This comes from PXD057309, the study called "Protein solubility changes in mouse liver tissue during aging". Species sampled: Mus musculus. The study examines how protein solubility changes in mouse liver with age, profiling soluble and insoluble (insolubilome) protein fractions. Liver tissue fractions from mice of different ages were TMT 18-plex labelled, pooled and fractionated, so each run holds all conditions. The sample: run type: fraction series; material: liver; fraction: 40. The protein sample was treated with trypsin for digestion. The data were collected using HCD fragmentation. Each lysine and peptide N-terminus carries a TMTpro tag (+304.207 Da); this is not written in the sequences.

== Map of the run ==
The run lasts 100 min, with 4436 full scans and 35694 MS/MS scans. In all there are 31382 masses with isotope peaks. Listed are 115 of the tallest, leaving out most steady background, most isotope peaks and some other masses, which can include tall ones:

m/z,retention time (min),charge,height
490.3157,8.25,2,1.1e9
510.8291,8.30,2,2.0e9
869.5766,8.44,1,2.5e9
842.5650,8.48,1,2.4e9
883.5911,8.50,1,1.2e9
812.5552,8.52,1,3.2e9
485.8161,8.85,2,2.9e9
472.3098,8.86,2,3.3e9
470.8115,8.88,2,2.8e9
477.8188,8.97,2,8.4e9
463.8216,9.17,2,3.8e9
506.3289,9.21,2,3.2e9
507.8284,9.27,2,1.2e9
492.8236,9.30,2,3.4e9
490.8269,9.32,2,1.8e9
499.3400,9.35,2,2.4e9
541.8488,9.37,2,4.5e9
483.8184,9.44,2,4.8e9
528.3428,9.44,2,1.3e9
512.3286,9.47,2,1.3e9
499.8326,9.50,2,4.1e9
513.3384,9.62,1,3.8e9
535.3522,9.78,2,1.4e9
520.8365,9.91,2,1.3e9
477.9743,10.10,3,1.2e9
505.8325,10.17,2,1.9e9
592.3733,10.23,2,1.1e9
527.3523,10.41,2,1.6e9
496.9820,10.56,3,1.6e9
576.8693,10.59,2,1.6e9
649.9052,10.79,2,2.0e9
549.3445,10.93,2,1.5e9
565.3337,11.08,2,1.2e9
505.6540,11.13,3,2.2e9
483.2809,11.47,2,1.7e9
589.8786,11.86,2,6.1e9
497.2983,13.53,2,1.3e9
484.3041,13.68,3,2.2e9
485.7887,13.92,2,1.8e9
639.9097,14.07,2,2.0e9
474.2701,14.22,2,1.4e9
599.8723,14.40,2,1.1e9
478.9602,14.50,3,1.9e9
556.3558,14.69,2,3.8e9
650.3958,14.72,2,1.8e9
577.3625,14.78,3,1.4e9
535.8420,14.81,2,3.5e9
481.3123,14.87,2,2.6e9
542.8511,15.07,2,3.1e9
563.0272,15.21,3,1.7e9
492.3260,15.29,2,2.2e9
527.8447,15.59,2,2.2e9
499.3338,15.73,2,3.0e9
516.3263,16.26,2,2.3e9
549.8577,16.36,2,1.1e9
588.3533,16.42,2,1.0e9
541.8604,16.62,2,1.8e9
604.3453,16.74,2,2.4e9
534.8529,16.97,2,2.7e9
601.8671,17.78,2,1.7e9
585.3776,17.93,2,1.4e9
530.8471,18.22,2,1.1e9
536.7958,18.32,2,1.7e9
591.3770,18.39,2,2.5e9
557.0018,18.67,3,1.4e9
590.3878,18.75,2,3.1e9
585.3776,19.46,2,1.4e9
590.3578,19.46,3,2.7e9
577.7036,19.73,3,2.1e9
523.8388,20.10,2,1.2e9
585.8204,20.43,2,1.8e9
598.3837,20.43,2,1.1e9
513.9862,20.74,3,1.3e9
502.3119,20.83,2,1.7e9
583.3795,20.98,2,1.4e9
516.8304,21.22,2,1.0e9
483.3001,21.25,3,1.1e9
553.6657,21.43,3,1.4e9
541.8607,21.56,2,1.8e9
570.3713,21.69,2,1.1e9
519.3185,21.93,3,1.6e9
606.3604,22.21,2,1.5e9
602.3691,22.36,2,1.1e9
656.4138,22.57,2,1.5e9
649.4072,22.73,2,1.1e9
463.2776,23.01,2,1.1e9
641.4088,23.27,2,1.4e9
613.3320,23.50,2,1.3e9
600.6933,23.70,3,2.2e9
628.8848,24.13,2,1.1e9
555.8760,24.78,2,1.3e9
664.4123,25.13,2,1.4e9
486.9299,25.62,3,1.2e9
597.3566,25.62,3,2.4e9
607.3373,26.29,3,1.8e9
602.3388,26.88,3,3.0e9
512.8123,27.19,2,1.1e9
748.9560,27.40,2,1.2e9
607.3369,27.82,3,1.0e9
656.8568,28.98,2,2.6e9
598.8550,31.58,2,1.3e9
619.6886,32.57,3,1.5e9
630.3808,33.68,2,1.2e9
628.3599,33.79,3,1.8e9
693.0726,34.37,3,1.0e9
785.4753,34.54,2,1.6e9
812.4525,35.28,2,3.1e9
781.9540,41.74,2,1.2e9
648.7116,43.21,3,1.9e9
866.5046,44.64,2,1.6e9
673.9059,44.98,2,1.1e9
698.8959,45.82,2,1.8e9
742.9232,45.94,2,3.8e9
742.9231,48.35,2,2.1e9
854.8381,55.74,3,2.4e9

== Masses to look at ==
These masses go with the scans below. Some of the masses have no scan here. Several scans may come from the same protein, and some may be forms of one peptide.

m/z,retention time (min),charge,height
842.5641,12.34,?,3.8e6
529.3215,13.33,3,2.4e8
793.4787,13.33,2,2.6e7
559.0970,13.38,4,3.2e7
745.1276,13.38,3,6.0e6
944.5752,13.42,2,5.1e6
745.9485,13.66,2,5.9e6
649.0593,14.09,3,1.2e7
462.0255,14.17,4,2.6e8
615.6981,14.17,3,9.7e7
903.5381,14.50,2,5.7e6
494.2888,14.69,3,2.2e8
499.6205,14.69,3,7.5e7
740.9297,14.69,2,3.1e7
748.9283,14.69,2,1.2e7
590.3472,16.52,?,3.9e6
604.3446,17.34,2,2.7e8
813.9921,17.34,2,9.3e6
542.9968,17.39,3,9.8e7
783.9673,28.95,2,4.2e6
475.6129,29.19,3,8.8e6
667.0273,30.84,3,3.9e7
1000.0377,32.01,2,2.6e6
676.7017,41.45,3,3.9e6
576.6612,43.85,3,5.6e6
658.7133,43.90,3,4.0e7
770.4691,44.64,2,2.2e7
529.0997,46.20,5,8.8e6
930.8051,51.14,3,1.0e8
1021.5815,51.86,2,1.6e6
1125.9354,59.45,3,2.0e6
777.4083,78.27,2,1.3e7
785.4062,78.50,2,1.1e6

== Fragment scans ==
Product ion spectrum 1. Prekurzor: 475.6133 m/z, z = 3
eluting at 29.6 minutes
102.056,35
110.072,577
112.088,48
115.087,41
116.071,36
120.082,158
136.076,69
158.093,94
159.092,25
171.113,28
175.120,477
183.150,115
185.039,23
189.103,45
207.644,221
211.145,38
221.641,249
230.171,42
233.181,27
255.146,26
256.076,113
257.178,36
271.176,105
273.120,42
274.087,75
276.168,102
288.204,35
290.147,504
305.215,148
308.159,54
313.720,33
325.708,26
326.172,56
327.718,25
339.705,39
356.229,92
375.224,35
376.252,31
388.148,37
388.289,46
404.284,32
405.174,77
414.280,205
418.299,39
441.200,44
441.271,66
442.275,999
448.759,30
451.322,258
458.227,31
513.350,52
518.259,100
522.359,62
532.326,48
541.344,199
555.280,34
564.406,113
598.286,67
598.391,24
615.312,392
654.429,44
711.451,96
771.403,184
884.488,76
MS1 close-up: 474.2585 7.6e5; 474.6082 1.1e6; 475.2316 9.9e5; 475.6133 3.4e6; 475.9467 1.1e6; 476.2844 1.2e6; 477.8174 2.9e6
Proposed sequence: HVLGVPLDDR (secure, 99%)
Marked peaks: b_1+ at 442.275, Imm-H at 110.072, y_2+ at 290.147, y_1+ at 175.120, y_5+ at 615.312, b_1++ at 221.641, a_1+ at 414.280, b_2+ at 541.344, y_7+ at 771.403, tag ion at 305.215, internal PL-CO at 183.150, b_2++ at 271.176, y_4+ at 518.259, b_4+ at 711.451, y_1-NH3+ at 158.093, b_4++ at 356.229, y_3+ at 405.174, y_8+ at 884.488, y_5-NH3+ at 598.286, internal PLD at 326.172, y_5++ at 308.159, a_2+ at 513.350, Imm-R-NH3 at 112.088, internal PLDD at 441.200, b_3+ at 654.429, y_2-NH3+ at 273.120, internal PL at 211.145, y_3-NH3+ at 388.148, internal LG at 171.113, b_3++ at 327.718

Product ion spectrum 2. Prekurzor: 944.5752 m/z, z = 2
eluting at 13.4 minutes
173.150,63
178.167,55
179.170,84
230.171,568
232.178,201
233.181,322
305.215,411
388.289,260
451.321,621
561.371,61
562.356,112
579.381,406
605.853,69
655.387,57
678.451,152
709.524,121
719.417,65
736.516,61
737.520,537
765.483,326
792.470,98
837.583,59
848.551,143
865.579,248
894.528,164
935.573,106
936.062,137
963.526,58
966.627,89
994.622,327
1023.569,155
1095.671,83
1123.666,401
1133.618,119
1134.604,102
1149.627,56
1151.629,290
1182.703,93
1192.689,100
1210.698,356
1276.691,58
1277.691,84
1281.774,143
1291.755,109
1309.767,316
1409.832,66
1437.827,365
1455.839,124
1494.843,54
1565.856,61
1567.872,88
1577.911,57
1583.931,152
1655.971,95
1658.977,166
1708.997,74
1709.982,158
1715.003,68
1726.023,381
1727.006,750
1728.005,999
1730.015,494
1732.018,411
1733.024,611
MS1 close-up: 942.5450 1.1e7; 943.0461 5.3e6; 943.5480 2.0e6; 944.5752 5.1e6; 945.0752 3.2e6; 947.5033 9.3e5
Proposed sequence: KQEESVQK (secure, 99%)
Marked peaks: y_1+ at 451.321, b_1+ at 737.520, tag ion at 305.215, y_2+ at 579.381, b_4+ at 1123.666, b_7+ at 1437.827, b_5+ at 1210.698, b_3+ at 994.622, y_4+ at 765.483, b_6+ at 1309.767, y_7+ at 1151.629, b_2+ at 865.579, y_5+ at 894.528, y_6+ at 1023.569, y_3+ at 678.451, b_2-NH3+ at 848.551, a_6+ at 1281.774, prec-NH3++ at 936.062, a_1+ at 709.524, y_7-H2O+ at 1133.618, y_2-NH3+ at 562.356, b_6-H2O+ at 1291.755, prec-H2O++ at 935.573, y_7-NH3+ at 1134.604, b_5-H2O+ at 1192.689, a_5+ at 1182.703, a_3+ at 966.627, a_4+ at 1095.671, b_5++ at 605.853, a_7+ at 1409.832, b_7++ at 719.417, y_2-H2O+ at 561.371, a_2+ at 837.583, b_6++ at 655.387

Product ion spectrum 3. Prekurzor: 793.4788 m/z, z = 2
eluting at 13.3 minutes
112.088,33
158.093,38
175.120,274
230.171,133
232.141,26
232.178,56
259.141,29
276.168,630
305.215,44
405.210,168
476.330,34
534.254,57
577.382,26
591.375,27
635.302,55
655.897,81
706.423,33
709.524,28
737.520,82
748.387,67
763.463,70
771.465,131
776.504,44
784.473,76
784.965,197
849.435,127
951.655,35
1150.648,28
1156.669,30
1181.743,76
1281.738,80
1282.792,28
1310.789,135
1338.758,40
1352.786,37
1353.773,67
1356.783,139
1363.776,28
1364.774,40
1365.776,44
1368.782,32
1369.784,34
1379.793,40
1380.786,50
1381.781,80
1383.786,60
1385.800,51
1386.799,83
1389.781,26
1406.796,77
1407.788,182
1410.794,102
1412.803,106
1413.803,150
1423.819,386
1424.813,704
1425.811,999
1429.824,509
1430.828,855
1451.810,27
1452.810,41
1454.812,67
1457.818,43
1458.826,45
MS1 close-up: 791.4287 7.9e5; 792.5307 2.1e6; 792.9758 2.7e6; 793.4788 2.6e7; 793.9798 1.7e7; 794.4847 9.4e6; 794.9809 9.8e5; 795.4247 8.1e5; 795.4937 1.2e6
Proposed sequence: KTLTEETR (secure, 99%)
Marked peaks: y_2+ at 276.168, y_1+ at 175.120, prec-NH3++ at 784.965, y_3+ at 405.210, b_6+ at 1310.789, y_7+ at 849.435, b_1+ at 737.520, b_6++ at 655.897, prec-H2O++ at 784.473, b_5+ at 1181.743, y_6+ at 748.387, y_4+ at 534.254, y_5+ at 635.302, tag ion at 305.215, y_1-NH3+ at 158.093, b_3+ at 951.655, Imm-R-NH3 at 112.088, b_7++ at 706.423, y_2-NH3+ at 259.141, a_1+ at 709.524, a_6+ at 1282.792, b_5++ at 591.375

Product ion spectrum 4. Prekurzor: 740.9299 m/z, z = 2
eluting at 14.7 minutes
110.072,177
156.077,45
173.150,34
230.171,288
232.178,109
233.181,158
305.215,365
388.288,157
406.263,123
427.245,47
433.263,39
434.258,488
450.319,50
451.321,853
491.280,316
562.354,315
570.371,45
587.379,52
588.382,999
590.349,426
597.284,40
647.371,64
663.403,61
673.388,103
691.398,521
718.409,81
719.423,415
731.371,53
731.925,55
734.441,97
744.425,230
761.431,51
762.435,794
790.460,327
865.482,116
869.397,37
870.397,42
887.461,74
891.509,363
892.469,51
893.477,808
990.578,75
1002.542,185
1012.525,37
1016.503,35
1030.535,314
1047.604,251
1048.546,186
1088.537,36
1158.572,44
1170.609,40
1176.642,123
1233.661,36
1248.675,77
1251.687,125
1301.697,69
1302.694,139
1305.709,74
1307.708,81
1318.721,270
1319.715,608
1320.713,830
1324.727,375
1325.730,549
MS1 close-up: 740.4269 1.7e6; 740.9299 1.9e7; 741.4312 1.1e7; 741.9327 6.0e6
Proposed sequence: EGVTAMHK (secure, 99%)
Marked peaks: y_2+ at 588.382, y_1+ at 451.321, b_6+ at 893.477, b_5+ at 762.435, b_4+ at 691.398, b_1+ at 434.258, b_3+ at 590.349, y_3+ at 719.423, tag ion at 305.215, y_5+ at 891.509, y_4+ at 790.460, b_2+ at 491.280, a_3+ at 562.354, b_7+ at 1030.535, y_7+ at 1047.604, b_5-H2O+ at 744.425, a_7+ at 1002.542, Imm-H at 110.072, a_1+ at 406.263, a_6+ at 865.482, b_4-H2O+ at 673.388, a_5+ at 734.441, y_6+ at 990.578, a_4+ at 663.403, prec-H2O++ at 731.925, y_2-H2O+ at 570.371, b_7-H2O+ at 1012.525

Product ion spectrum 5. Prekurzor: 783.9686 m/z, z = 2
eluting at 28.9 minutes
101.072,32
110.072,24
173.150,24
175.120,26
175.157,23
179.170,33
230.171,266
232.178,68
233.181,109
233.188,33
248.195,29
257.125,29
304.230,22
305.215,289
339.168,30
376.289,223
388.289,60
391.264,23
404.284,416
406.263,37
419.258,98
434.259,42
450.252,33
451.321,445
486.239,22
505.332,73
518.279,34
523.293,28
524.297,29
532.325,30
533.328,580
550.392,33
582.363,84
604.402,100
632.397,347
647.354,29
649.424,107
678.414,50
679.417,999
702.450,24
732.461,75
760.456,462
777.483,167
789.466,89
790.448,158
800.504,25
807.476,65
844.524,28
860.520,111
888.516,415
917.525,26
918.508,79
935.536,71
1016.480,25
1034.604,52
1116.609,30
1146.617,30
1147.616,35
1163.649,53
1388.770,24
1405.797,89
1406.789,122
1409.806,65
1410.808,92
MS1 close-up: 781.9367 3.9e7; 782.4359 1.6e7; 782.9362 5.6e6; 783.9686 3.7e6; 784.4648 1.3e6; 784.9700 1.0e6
Proposed sequence: VEVQQPMK (secure, 99%)
Marked peaks: y_3+ at 679.417, b_2+ at 533.328, b_4+ at 760.456, y_1+ at 451.321, b_1+ at 404.284, b_5+ at 888.516, b_3+ at 632.397, tag ion at 305.215, a_1+ at 376.289, y_4-NH3+ at 790.448, a_5+ at 860.520, a_3+ at 604.402, y_4-H2O+ at 789.466, y_2+ at 582.363, y_5-NH3+ at 918.508, a_4+ at 732.461, a_2+ at 505.332, y_5+ at 935.536, y_4+ at 807.476, y_7+ at 1163.649, y_6+ at 1034.604, y_7-NH3+ isotope at 1147.616, Imm-Q at 101.072, y_7-NH3+ at 1146.617, b_7+ at 1116.609, internal QQ at 257.125

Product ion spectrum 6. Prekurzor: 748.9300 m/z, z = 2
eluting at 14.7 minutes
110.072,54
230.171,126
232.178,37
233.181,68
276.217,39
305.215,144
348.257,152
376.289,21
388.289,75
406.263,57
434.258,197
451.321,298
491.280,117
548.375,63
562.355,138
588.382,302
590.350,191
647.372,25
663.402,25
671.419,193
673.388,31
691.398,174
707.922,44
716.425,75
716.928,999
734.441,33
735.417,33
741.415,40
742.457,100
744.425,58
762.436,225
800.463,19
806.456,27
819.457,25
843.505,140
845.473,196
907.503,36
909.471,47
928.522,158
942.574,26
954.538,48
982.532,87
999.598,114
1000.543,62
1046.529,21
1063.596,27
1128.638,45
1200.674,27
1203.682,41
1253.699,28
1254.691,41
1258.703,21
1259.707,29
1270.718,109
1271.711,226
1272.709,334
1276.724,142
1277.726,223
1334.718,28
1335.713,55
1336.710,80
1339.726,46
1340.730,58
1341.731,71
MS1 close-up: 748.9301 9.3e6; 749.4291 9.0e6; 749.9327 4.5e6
Compared with scan 4, this peptide measures about 16.00 Da heavier. Recurring here: that scan's b_1+, b_2+, b_3+, b_4+, b_5+, y_1+ and y_2+. Moved by the same mass: scan 4's b_6+ to 909.471, b_7+ to 1046.529, y_3+ to 735.417, y_4+ to 806.456, y_5+ to 907.503.
Proposed sequence: EGVTAM[+15.9949]HK (secure, 99%)
Marked peaks: prec-CH4SO++ at 716.928, y_2+ at 588.382, y_1+ at 451.321, b_5+ at 762.436, b_1+ at 434.258, b_6-CH4SO+ at 845.473, y_3-CH4SO+ at 671.419, b_3+ at 590.350, b_4+ at 691.398, tag ion at 305.215, y_5-CH4SO+ at 843.505, a_3+ at 562.355, b_2+ at 491.280, y_7-CH4SO+ at 999.598, y_4-CH4SO+ at 742.457, b_7-CH4SO+ at 982.532, b_5-H2O+ at 744.425, a_1+ at 406.263, Imm-H at 110.072, b_6+ at 909.471, y_5+ at 907.503, a_5+ at 734.441, y_3+ at 735.417, b_4-H2O+ at 673.388, y_7+ at 1063.596, y_4+ at 806.456, y_6-CH4SO+ at 942.574, a_4+ at 663.402, b_7+ at 1046.529

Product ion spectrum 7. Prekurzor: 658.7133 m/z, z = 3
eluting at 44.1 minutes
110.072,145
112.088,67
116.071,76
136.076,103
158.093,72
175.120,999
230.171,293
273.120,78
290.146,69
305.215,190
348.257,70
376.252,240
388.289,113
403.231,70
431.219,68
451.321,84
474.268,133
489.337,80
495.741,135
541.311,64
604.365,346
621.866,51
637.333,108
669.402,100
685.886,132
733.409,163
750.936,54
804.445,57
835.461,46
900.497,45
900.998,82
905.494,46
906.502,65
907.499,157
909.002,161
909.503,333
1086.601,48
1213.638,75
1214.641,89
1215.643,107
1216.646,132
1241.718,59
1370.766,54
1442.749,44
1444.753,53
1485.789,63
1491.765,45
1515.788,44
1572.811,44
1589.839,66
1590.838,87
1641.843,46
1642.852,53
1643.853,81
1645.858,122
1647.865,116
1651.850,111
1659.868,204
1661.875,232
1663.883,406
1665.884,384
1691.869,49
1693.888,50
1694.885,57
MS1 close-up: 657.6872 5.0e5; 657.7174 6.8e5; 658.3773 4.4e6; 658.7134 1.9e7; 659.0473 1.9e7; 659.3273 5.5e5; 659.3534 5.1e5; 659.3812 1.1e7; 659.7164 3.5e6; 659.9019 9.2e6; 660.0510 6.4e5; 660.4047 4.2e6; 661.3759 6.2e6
Proposed sequence: ALDEATKYALDR (secure, 99%)
Marked peaks: y_1+ at 175.120, b_3+ at 604.365, b_1+ at 376.252, tag ion at 305.215, b_4+ at 733.409, y_4+ at 474.268, y_9++ at 685.886, y_5+ at 637.333, Imm-Y at 136.076, b_7++ at 669.402, b_2+ at 489.337, y_2-NH3+ at 273.120, y_1-NH3+ at 158.093, y_3+ at 403.231, a_1+ at 348.257, y_2+ at 290.146, Imm-R-NH3 at 112.088, y_10+ at 1485.789, y_8+ at 1241.718, b_5+ at 804.445, b_8++ at 750.936, y_9+ at 1370.766, b_6+ at 905.494

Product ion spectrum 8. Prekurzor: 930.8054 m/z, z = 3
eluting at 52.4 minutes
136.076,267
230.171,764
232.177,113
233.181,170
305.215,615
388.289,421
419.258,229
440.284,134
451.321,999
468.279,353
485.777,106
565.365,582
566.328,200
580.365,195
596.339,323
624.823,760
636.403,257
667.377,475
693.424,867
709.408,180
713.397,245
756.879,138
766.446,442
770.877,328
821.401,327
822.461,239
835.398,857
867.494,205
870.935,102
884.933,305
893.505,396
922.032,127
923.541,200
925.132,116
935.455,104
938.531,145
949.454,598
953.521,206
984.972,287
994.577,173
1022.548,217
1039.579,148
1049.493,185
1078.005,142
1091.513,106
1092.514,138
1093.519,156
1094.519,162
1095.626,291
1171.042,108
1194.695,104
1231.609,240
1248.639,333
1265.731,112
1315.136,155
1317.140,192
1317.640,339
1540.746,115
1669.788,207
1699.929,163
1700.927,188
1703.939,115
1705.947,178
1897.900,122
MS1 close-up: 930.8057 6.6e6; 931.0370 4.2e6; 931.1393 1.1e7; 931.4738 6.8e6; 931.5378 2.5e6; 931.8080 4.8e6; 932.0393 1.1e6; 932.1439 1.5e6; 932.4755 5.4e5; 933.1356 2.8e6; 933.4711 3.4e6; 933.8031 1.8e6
Proposed sequence: NFFTRYDYEEVEAEGANK (secure, 99%)
Marked peaks: y_1+ at 451.321, y_4+ at 693.424, b_10++ at 835.398, b_7++ at 624.823, tag ion at 305.215, b_12++ at 949.454, y_2+ at 565.365, y_6+ at 893.505, b_7+ at 1248.639, b_9++ at 770.877, b_11++ at 884.933, b_13++ at 984.972, Imm-Y at 136.076, y_3+ at 636.403, b_3+ at 713.397, b_7-NH3+ at 1231.609, y_5+ at 822.461, b_1+ at 419.258, y_7+ at 1022.548, b_10+ at 1669.788, b_5-NH3+ at 953.521, b_2+ at 566.328, b_14++ at 1049.493, b_15++ at 1078.005, b_12+ at 1897.900, prec-NH3+++ at 925.132, b_9+ at 1540.746, b_5++ at 485.777

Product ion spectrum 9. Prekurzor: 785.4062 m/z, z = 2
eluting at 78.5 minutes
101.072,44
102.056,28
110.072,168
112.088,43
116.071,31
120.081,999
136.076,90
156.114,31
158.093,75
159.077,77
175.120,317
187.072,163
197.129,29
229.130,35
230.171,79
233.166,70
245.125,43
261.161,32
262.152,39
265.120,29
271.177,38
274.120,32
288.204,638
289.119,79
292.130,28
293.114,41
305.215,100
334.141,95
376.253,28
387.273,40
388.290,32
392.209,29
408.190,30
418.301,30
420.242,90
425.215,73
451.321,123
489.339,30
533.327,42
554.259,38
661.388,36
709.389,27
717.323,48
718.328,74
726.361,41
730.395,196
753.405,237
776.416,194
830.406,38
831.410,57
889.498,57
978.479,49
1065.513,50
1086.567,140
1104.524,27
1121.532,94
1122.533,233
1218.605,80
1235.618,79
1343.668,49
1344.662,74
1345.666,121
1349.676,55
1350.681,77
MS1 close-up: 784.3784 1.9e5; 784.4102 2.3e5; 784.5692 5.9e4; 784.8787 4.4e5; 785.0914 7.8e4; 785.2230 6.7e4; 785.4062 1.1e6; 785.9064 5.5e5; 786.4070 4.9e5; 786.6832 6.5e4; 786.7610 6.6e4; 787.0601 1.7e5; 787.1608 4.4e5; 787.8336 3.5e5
Proposed sequence: DLQDLM[+15.9949]MDLR (uncertain, 55%); else DLQDLMM[+15.9949]DLR (uncertain, 45%)
Marked peaks, taking the likeliest candidate: y_2+ at 288.204, y_1+ at 175.120, prec-CH4SO++ at 753.405, y_6-CH4SO+ at 730.395, b_4+ at 776.416, y_9-CH4SO+ at 1086.567, tag ion at 305.215, b_1+ at 420.242, b_8-CH4SO+ at 1218.605, y_1-NH3+ at 158.093, b_5+ at 889.498, Imm-Q at 101.072, Imm-R-NH3 at 112.088, b_2+ at 533.327, y_2-NH3+ at 271.177, b_3+ at 661.388

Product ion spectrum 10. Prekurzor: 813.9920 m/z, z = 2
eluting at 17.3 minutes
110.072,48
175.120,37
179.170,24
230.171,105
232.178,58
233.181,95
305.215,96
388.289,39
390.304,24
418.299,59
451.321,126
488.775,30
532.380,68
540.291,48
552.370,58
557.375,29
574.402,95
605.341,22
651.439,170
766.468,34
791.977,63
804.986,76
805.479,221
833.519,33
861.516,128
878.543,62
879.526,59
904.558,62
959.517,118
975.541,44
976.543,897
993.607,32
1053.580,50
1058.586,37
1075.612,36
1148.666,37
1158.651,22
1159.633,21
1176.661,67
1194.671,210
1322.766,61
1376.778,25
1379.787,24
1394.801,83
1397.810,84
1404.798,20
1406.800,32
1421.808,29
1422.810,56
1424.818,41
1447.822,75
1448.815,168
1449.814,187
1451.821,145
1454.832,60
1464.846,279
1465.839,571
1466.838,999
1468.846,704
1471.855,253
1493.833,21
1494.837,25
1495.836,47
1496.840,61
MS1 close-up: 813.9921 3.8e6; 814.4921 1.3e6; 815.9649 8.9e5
Proposed sequence: LRGTEDVTK (secure, 99%)
Marked peaks: b_6+ at 976.543, prec-NH3++ at 805.479, y_3+ at 651.439, b_5+ at 861.516, y_1+ at 451.321, b_6-NH3+ at 959.517, tag ion at 305.215, b_2+ at 574.402, prec-H2O++ at 804.986, b_8+ at 1176.661, b_1+ at 418.299, y_2+ at 552.370, y_7+ at 1053.580, b_7-NH3+ at 1058.586, a_8+ at 1148.666, b_7+ at 1075.612, y_4+ at 766.468, a_5+ at 833.519, b_6++ at 488.775, b_2-NH3+ at 557.375, a_1+ at 390.304, y_8++ at 605.341, b_8-H2O+ at 1158.651, b_8-NH3+ at 1159.633

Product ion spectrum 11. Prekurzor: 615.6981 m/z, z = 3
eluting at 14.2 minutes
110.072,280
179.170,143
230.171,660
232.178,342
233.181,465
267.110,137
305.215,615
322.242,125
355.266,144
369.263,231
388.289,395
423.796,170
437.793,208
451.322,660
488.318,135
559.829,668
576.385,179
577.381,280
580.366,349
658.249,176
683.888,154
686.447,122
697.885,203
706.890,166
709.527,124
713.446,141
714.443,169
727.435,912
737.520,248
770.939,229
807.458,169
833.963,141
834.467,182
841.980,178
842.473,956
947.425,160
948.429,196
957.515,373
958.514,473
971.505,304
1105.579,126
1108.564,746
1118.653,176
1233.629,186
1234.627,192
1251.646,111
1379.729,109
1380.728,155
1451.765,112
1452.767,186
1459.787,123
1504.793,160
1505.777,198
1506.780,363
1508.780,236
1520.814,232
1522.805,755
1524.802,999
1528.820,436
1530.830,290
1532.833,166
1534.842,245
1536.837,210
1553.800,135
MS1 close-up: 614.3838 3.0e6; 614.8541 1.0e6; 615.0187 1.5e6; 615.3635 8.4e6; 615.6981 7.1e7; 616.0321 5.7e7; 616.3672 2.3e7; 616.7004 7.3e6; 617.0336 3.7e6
Proposed sequence: KHEDFEK (secure, 99%)
Marked peaks: y_3+ at 727.435, y_6+ at 1108.564, b_4++ at 559.829, y_1+ at 451.322, tag ion at 305.215, y_2+ at 580.366, y_5+ at 971.505, Imm-H at 110.072, b_1+ at 737.520, b_1++ at 369.263, b_2++ at 437.793, b_6++ at 697.885, b_4+ at 1118.653, a_1+ at 709.527

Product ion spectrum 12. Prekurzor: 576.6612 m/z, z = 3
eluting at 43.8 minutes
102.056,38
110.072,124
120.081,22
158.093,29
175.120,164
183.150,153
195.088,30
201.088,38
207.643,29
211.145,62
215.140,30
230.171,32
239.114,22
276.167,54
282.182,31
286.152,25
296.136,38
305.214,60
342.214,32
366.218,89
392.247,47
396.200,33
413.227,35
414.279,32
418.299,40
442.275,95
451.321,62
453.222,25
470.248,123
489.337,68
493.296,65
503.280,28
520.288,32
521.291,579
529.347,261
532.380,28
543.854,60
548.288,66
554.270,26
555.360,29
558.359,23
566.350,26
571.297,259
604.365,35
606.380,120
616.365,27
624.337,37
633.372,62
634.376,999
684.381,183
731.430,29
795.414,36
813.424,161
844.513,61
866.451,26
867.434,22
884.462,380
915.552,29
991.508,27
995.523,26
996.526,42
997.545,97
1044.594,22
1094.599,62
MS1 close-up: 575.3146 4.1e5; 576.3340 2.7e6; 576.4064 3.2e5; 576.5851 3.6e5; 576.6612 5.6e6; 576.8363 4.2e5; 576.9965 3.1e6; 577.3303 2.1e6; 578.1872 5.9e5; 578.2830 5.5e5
Proposed sequence: SELPIAELTGHTR (secure, 99%)
Marked peaks: b_3+ at 634.376, b_2+ at 521.291, y_8+ at 884.462, y_5+ at 571.297, y_6+ at 684.381, y_1+ at 175.120, y_7+ at 813.424, internal LP-CO at 183.150, Imm-H at 110.072, y_4+ at 470.248, a_3+ at 606.380, y_9+ at 997.545, a_2+ at 493.296, y_10+ at 1094.599, internal LP at 211.145, b_5+ at 844.513, tag ion at 305.214, y_2+ at 276.167, b_1+ at 392.247, internal AE at 201.088, Imm-E at 102.056, internal TGH at 296.136, y_7-H2O+ at 795.414, y_3+ at 413.227, y_3-NH3+ at 396.200, internal PIA at 282.182, internal GH at 195.088, internal LT at 215.140, b_6+ at 915.552, b_4+ at 731.430, y_1-NH3+ at 158.093, b_2-H2O+ at 503.280, b_3-H2O+ at 616.365, y_8-H2O+ at 866.451, y_5-NH3+ at 554.270, y_4-NH3+ at 453.222, y_5++ at 286.152, b_7+ at 1044.594, y_8-NH3+ at 867.434, internal HT at 239.114

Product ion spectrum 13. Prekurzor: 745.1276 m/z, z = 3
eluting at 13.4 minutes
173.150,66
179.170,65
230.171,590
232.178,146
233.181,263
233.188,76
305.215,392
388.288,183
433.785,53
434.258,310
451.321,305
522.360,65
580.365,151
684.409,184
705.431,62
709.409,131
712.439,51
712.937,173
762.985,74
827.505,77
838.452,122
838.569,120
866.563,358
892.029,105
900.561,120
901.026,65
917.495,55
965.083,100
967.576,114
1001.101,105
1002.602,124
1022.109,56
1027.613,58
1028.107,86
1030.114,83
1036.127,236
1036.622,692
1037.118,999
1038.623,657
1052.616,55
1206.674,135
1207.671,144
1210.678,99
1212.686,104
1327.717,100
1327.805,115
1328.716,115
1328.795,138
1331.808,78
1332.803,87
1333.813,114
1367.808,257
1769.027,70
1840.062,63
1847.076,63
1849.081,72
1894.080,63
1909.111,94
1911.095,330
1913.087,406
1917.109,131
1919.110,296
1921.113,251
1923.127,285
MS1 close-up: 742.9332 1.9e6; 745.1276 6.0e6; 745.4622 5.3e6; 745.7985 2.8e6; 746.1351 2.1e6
Proposed sequence: EKPKEEEK (secure, 99%)
Marked peaks: tag ion at 305.215, b_2+ at 866.563, b_1+ at 434.258, y_1+ at 451.321, y_6+ at 1367.808, y_6++ at 684.409, y_2+ at 580.365, y_3+ at 709.409, y_4+ at 838.452, y_7++ at 900.561, a_2+ at 838.569, b_7++ at 892.029, b_6++ at 827.505, b_5++ at 762.985, internal PKEEE at 917.495, b_2++ at 433.785

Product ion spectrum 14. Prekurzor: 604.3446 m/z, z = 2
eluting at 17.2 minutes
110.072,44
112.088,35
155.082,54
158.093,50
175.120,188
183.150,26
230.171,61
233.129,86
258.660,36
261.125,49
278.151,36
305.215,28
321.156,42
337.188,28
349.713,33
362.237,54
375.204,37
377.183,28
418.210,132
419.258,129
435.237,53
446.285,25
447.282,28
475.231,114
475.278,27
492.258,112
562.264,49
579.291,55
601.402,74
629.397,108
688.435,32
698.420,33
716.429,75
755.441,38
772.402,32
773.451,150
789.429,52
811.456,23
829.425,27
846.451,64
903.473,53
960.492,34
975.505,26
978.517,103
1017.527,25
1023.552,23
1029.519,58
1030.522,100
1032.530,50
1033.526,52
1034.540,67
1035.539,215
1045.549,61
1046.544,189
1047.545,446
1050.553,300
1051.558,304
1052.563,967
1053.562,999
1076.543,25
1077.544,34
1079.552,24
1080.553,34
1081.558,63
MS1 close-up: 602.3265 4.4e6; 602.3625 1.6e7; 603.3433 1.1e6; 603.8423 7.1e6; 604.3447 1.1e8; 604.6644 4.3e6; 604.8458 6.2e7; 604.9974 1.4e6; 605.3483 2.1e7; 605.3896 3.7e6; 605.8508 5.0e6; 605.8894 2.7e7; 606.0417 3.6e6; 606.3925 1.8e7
Proposed sequence: GGPLSGPYR (secure, 99%)
Marked peaks: y_1+ at 175.120, b_6+ at 773.451, y_3-NH3+ at 418.210, b_2+ at 419.258, y_4-NH3+ at 475.231, y_4+ at 492.258, b_4+ at 629.397, b_5+ at 716.429, a_4+ at 601.402, y_8+ at 846.451, y_5+ at 579.291, b_1+ at 362.237, y_3+ at 435.237, y_7+ at 789.429, y_1-NH3+ at 158.093, y_5-NH3+ at 562.264, y_2-NH3+ at 321.156, b_6-H2O+ at 755.441, Imm-R-NH3 at 112.088, b_5-H2O+ at 698.420, y_7-NH3+ at 772.402, a_5+ at 688.435, tag ion at 305.215, y_8-NH3+ at 829.425

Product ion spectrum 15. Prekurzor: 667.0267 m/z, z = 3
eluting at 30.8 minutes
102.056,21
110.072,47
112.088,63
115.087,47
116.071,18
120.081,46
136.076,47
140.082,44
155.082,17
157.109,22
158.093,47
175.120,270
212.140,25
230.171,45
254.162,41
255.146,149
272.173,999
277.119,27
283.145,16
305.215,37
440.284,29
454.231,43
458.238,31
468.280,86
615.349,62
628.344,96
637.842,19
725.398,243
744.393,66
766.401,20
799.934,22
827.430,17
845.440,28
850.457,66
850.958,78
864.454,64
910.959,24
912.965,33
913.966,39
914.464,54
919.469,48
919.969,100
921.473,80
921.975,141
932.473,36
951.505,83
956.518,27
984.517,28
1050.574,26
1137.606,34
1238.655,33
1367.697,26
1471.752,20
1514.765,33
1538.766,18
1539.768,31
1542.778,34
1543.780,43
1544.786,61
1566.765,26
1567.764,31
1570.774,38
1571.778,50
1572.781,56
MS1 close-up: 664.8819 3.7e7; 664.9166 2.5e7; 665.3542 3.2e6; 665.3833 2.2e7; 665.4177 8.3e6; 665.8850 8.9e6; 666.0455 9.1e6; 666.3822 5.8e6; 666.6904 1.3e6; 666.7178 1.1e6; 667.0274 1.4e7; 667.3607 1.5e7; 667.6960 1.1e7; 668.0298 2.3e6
Proposed sequence: YFETSVSRPGLGEPR (secure, 99%)
Marked peaks: y_2+ at 272.173, y_1+ at 175.120, y_7+ at 725.398, y_2-NH3+ at 255.146, y_6+ at 628.344, b_1+ at 468.280, y_9-NH3+ at 951.505, b_3+ at 744.393, b_13++ at 864.454, Imm-R-NH3 at 112.088, b_2+ at 615.349, b_5-H2O+ at 914.464, Imm-Y at 136.076, y_1-NH3+ at 158.093, Imm-F at 120.081, internal PGLGE at 454.231, y_2-H2O+ at 254.162, tag ion at 305.215, b_5+ at 932.473, y_11-NH3+ at 1137.606, y_14-NH3+ at 1514.765, y_12-NH3+ at 1238.655, y_4+ at 458.238, a_1+ at 440.284, b_4+ at 845.440, internal FE at 277.119, y_13-NH3+ at 1367.697, y_10-NH3+ at 1050.574, b_12++ at 799.934, y_1-H2O+ at 157.109, Imm-E at 102.056, y_14++ at 766.401, b_8++ at 637.842, internal PG at 155.082, b_4-H2O+ at 827.430

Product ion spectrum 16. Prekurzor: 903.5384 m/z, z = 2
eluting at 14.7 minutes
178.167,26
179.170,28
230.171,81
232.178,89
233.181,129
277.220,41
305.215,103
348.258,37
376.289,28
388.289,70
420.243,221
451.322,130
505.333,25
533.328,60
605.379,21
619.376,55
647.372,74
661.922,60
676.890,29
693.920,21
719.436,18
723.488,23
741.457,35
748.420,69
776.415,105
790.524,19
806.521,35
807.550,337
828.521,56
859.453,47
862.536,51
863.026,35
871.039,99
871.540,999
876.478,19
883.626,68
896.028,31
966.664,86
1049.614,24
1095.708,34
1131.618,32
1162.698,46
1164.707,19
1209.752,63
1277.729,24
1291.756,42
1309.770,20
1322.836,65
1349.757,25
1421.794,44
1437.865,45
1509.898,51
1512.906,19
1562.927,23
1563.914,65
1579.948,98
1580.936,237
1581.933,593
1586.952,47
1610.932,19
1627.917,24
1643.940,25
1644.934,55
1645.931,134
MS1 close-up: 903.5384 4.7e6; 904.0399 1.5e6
Proposed sequence: DINEM[+15.9949]KK (probable, 90%)
Marked peaks: prec-CH4SO++ at 871.540, b_1+ at 420.243, y_1+ at 451.322, b_4+ at 776.415, tag ion at 305.215, y_3-CH4SO+ at 966.664, b_3+ at 647.372, a_4+ at 748.420, y_2+ at 883.626, y_6-CH4SO+ at 1322.836, y_5-CH4SO+ at 1209.752, y_6-CH4SO++ at 661.922, b_2+ at 533.328, a_3+ at 619.376, b_5-CH4SO+ at 859.453, b_6-CH4SO+ at 1291.756, y_4-CH4SO+ at 1095.708, a_2+ at 505.333, y_6++ at 693.920

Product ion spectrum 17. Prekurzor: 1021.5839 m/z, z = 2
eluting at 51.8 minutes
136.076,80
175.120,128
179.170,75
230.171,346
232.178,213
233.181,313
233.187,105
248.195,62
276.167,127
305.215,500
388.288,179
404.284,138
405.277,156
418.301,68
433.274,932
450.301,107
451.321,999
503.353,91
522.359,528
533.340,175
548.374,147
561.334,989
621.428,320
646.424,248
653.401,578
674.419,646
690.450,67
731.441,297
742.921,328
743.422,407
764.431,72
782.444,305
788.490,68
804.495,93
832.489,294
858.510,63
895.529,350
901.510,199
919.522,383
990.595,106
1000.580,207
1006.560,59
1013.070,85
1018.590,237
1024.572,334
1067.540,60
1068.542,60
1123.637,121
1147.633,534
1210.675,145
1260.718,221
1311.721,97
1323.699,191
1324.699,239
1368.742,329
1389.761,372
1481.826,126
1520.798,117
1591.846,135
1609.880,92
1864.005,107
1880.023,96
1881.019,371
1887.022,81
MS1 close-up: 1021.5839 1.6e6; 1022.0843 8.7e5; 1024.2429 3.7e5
Proposed sequence: QQLGTSVELEMAK (secure, 99%)
Marked peaks: y_1+ at 451.321, b_2+ at 561.334, b_1+ at 433.274, b_3+ at 674.419, y_3+ at 653.401, b_8+ at 1147.633, y_2+ at 522.359, tag ion at 305.215, b_6+ at 919.522, b_10+ at 1389.761, y_5+ at 895.529, y_6+ at 1024.572, y_10+ at 1368.742, y_4+ at 782.444, b_4+ at 731.441, b_5+ at 832.489, a_3+ at 646.424, b_7+ at 1018.590, b_9+ at 1260.718, b_7-H2O+ at 1000.580, b_6-H2O+ at 901.510, a_2+ at 533.340, a_1+ at 405.277, y_8+ at 1210.675, b_12+ at 1591.846, y_11+ at 1481.826, y_7+ at 1123.637, b_11+ at 1520.798, a_7+ at 990.595, y_9+ at 1311.721, a_5+ at 804.495, y_12+ at 1609.880, prec-NH3++ at 1013.070, y_4-H2O+ at 764.431, y_6-H2O+ at 1006.560

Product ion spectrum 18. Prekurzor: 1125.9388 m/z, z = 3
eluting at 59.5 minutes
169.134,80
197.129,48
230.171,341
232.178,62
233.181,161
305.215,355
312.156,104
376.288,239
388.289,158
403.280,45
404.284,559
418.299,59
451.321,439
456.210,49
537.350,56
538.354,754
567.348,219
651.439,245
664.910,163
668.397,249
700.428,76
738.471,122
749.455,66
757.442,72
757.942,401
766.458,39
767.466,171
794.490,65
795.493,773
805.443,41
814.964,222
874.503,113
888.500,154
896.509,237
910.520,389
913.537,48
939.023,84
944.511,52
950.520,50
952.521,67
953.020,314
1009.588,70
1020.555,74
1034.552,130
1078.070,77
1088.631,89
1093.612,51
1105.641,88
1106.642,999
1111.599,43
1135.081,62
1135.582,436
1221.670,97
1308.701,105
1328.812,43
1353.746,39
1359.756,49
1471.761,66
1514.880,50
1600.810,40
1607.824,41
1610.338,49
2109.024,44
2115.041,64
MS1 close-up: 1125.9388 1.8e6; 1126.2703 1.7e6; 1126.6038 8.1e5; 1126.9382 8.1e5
Proposed sequence: VYTVEKADNFEYSDPVDGSISK (secure, 99%)
Marked peaks: y_8+ at 1106.642, y_5+ at 795.493, y_2+ at 538.354, b_1+ at 404.284, y_1+ at 451.321, b_14++ at 1135.582, b_8++ at 757.942, y_6+ at 910.520, tag ion at 305.215, b_11++ at 953.020, b_3+ at 668.397, y_3+ at 651.439, a_1+ at 376.288, b_5+ at 896.509, b_9++ at 814.964, b_2+ at 567.348, b_4+ at 767.466, b_6++ at 664.910, b_10++ at 888.500, b_12++ at 1034.552, y_4+ at 738.471, y_10+ at 1308.701, internal DPV at 312.156, y_9+ at 1221.670, y_8-H2O+ at 1088.631, internal PV-CO at 169.134, b_13++ at 1078.070, b_7++ at 700.428, y_7+ at 1009.588, b_4-H2O+ at 749.455, y_11+ at 1471.761, b_11-NH3++ at 944.511, b_8+ at 1514.880, internal PVDGS at 456.210, internal PV at 197.129, b_6+ at 1328.812, y_12+ at 1600.810

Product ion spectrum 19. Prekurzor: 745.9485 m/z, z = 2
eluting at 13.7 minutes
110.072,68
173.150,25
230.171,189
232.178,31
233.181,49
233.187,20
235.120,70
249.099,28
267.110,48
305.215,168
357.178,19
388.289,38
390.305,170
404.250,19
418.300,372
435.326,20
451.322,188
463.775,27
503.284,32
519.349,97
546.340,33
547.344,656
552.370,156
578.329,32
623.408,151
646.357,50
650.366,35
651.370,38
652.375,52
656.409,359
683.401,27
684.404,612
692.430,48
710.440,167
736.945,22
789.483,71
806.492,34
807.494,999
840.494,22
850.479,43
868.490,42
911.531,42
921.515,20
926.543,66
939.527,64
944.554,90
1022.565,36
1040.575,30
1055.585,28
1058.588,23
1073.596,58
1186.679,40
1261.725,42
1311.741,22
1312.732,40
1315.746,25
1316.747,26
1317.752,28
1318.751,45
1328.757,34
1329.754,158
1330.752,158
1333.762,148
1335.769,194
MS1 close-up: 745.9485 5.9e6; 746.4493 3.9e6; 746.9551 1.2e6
Proposed sequence: LEHPSATK (secure, 99%)
Marked peaks: y_5+ at 807.494, b_2+ at 547.344, b_3+ at 684.404, b_1+ at 418.300, a_3+ at 656.409, y_1+ at 451.322, a_1+ at 390.305, tag ion at 305.215, y_4+ at 710.440, y_2+ at 552.370, y_3+ at 623.408, a_2+ at 519.349, y_6+ at 944.554, y_5-H2O+ at 789.483, internal HP at 235.120, Imm-H at 110.072, y_6-H2O+ at 926.543, b_6+ at 939.527, y_7+ at 1073.596, internal EH at 267.110, y_4-H2O+ at 692.430, b_5-H2O+ at 850.479, b_5+ at 868.490, a_6+ at 911.531, b_7-H2O+ at 1022.565, b_7+ at 1040.575, y_7-H2O+ at 1055.585, internal EH-H2O at 249.099, y_6-H2O++ at 463.775, a_5+ at 840.494, prec-H2O++ at 736.945, b_6-H2O+ at 921.515, y_5++ at 404.250, internal PSAT at 357.178

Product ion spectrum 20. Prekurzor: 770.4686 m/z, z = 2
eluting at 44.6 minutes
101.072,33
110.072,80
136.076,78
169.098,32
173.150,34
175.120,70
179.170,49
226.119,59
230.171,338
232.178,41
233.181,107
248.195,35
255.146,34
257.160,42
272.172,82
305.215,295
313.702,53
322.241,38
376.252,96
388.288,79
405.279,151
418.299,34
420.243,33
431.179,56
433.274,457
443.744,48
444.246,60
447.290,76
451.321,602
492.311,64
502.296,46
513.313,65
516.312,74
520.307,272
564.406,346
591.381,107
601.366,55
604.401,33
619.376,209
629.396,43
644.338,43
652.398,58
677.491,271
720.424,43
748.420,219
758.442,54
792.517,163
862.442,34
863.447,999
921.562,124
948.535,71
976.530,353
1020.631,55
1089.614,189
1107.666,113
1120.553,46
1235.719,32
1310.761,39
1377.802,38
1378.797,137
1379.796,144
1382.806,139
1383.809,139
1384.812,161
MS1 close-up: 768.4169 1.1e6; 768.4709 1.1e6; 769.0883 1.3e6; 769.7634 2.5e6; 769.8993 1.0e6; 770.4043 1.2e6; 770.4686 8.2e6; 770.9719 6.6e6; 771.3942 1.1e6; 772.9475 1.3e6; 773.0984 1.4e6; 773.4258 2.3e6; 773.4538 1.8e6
Proposed sequence: QSVEDILK (secure, 99%)
Marked peaks: b_5+ at 863.447, y_1+ at 451.321, b_1+ at 433.274, b_6+ at 976.530, y_2+ at 564.406, tag ion at 305.215, b_2+ at 520.307, y_3+ at 677.491, b_4+ at 748.420, b_3+ at 619.376, b_7+ at 1089.614, y_4+ at 792.517, a_1+ at 405.279, y_5+ at 921.562, y_7+ at 1107.666, a_3+ at 591.381, a_6+ at 948.535, a_2+ at 492.311, internal SVED at 431.179, b_3-H2O+ at 601.366, y_6+ at 1020.631, b_2-H2O+ at 502.296, a_4+ at 720.424, Imm-Q at 101.072

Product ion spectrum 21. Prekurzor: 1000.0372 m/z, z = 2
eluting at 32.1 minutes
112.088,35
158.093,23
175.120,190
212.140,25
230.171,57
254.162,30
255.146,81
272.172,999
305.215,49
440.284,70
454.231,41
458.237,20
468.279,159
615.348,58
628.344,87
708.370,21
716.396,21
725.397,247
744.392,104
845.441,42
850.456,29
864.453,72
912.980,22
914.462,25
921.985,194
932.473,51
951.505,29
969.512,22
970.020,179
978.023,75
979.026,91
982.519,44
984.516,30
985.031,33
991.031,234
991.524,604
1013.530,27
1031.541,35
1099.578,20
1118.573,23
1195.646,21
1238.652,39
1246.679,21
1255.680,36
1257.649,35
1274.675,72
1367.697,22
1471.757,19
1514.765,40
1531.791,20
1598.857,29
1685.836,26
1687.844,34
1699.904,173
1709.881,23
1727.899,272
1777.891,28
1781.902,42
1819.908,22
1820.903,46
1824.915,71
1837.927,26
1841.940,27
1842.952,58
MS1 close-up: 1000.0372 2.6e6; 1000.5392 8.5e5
The same neutral mass as scan 15, at another charge. The peaks in common include scan 15's b_4+, b_5+, b_13++, y_1+, y_2+, y_4+, y_6+ and y_7+.
Proposed sequence: YFETSVSRPGLGEPR (secure, 99%)
Marked peaks: y_2+ at 272.172, prec-NH3++ at 991.524, b_13+ at 1727.899, y_7+ at 725.397, prec-H2O++ at 991.031, y_1+ at 175.120, a_13+ at 1699.904, b_1+ at 468.279, b_3+ at 744.392, y_6+ at 628.344, y_2-NH3+ at 255.146, b_8+ at 1274.675, b_13++ at 864.453, a_1+ at 440.284, b_2+ at 615.348, b_5+ at 932.473, tag ion at 305.215, b_4+ at 845.441, internal PGLGE at 454.231, y_14-NH3+ at 1514.765, y_12-NH3+ at 1238.652, y_12+ at 1255.680, Imm-R-NH3 at 112.088, b_8-NH3+ at 1257.649, b_6+ at 1031.541, y_2-H2O+ at 254.162, b_12+ at 1598.857, y_9-NH3+ at 951.505, b_6-H2O+ at 1013.530, b_5-H2O+ at 914.462, b_13-H2O+ at 1709.881, b_7+ at 1118.573, y_1-NH3+ at 158.093, y_13-NH3+ at 1367.697, b_14++ at 912.980, a_3+ at 716.396, a_8+ at 1246.679, y_7-NH3+ at 708.370, y_14+ at 1531.791, y_4+ at 458.237

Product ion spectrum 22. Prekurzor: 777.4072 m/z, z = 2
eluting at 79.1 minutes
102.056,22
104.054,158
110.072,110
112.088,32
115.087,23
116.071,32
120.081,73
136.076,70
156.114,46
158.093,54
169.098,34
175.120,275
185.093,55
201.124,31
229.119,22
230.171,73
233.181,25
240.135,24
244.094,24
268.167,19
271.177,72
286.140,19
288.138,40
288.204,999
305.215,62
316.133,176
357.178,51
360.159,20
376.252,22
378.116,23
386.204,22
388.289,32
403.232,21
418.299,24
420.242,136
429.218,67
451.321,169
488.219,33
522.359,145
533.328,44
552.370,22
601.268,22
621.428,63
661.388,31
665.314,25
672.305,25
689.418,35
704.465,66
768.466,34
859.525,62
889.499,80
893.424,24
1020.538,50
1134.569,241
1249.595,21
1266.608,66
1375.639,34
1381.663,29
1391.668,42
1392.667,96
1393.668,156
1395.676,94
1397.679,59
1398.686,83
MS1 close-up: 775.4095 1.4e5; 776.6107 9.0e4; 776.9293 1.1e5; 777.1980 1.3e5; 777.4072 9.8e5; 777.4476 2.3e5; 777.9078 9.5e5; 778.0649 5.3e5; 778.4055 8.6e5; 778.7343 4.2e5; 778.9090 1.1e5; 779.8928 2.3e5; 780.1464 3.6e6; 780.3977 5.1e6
Proposed sequence: DLQDLMMDLR (secure, 99%)
Marked peaks: y_2+ at 288.204, y_1+ at 175.120, y_9+ at 1134.569, Imm-M at 104.054, b_1+ at 420.242, b_5+ at 889.499, y_2-NH3+ at 271.177, b_8+ at 1266.608, tag ion at 305.215, y_1-NH3+ at 158.093, internal LQD at 357.178, b_6+ at 1020.538, b_2+ at 533.328, internal QDLM at 488.219, Imm-R-NH3 at 112.088, internal DL-CO at 201.124, b_3+ at 661.388, y_5+ at 665.314, internal QD at 244.094, y_7+ at 893.424, internal MMD at 378.116, internal DL at 229.119, y_3-NH3+ at 386.204, y_3+ at 403.232, internal DLM at 360.159

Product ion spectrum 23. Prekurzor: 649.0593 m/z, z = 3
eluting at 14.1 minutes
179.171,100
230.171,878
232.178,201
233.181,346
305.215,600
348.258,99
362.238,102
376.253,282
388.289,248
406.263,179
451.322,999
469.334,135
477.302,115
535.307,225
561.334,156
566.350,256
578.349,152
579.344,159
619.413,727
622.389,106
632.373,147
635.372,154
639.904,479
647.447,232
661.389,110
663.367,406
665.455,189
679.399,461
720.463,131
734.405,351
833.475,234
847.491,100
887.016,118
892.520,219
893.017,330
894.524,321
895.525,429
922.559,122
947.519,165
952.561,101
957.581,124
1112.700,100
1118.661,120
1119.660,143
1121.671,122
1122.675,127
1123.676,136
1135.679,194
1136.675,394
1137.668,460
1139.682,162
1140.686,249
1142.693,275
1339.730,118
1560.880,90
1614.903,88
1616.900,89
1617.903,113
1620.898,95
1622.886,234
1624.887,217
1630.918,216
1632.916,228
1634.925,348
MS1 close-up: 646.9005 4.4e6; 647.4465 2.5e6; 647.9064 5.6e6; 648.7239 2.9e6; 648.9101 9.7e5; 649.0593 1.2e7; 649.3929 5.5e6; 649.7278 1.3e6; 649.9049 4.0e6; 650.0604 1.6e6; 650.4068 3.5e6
Proposed sequence: TEQAVNKDK (secure, 99%)
Marked peaks: y_1+ at 451.322, tag ion at 305.215, b_3+ at 663.367, b_4+ at 734.405, y_2+ at 566.350, b_5+ at 833.475, b_2+ at 535.307, b_1+ at 406.263, b_6+ at 947.519, a_3+ at 635.372, y_4+ at 1112.700

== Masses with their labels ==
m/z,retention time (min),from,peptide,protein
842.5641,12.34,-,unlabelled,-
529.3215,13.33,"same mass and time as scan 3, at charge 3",KTLTEETR,Atad3a
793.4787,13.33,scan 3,KTLTEETR,Atad3a
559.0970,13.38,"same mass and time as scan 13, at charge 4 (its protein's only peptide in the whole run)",EKPKEEEK,Srrt (rests on one peptide)
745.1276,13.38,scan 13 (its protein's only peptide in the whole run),EKPKEEEK,Srrt (rests on one peptide)
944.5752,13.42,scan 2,KQEESVQK,Atad3a
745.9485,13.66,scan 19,LEHPSATK,Wdr26
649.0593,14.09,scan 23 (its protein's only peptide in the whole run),TEQAVNKDK,Pnpla8 (rests on one peptide)
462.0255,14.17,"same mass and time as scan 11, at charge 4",KHEDFEK,Sptan1
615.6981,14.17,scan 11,KHEDFEK,Sptan1
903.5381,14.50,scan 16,DINEM[+15.9949]KK,Slc2a2
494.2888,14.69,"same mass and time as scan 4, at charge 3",EGVTAMHK,Atad3a
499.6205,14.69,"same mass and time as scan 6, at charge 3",EGVTAM[+15.9949]HK,Atad3a
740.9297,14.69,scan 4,EGVTAMHK,Atad3a
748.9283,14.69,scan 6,EGVTAM[+15.9949]HK,Atad3a
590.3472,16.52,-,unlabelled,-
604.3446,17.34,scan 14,GGPLSGPYR,Ca3
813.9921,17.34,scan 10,LRGTEDVTK,Slc2a2
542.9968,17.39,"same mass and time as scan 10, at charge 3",LRGTEDVTK,Slc2a2
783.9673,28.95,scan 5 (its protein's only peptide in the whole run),VEVQQPMK,Vav2 (rests on one peptide)
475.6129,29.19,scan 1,HVLGVPLDDR,Slc2a2
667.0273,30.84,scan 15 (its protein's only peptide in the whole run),YFETSVSRPGLGEPR,H2-Q10 (rests on one peptide)
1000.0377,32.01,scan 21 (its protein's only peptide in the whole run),YFETSVSRPGLGEPR,H2-Q10 (rests on one peptide)
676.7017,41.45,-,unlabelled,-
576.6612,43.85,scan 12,SELPIAELTGHTR,Wdr26
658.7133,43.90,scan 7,ALDEATKYALDR,Acadm
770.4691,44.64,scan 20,QSVEDILK,Pgm1
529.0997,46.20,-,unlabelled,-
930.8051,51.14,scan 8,NFFTRYDYEEVEAEGANK,Pgm1
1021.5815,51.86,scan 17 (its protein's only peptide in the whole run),QQLGTSVELEMAK,Tmod3 (rests on one peptide)
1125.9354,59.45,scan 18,VYTVEKADNFEYSDPVDGSISK,Pgm1
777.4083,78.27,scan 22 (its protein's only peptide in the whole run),DLQDLMMDLR,Ccdc51 (rests on one peptide)
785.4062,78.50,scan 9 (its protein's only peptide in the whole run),DLQDLM[+15.9949]MDLR (site uncertain),Ccdc51 (rests on one peptide)

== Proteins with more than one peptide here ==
- Scans 1, 10 and 16: 3 peptides of Solute carrier family 2, facilitated glucose transporter member 2 (Slc2a2, P14246). These scans cover residues 44-53 and 262-277 of its 523 residues.
- Scans 2, 3, 4 and 6: 3 peptides of ATPase family AAA domain-containing protein 3A (Atad3a, Q925I1). These scans cover residues 116-123, 157-164 and 386-393 of its 591 residues.
- Scans 8, 18 and 20: 3 peptides of Phosphoglucomutase-1 (Pgm1, Q9D0F9). These scans cover residues 407-414, 423-440 and 465-486 of its 562 residues.
- Scans 12 and 19: 2 peptides of WD repeat-containing protein 26 (Wdr26, Q8C6G8). These scans cover residues 135-142 and 582-594 of its 641 residues.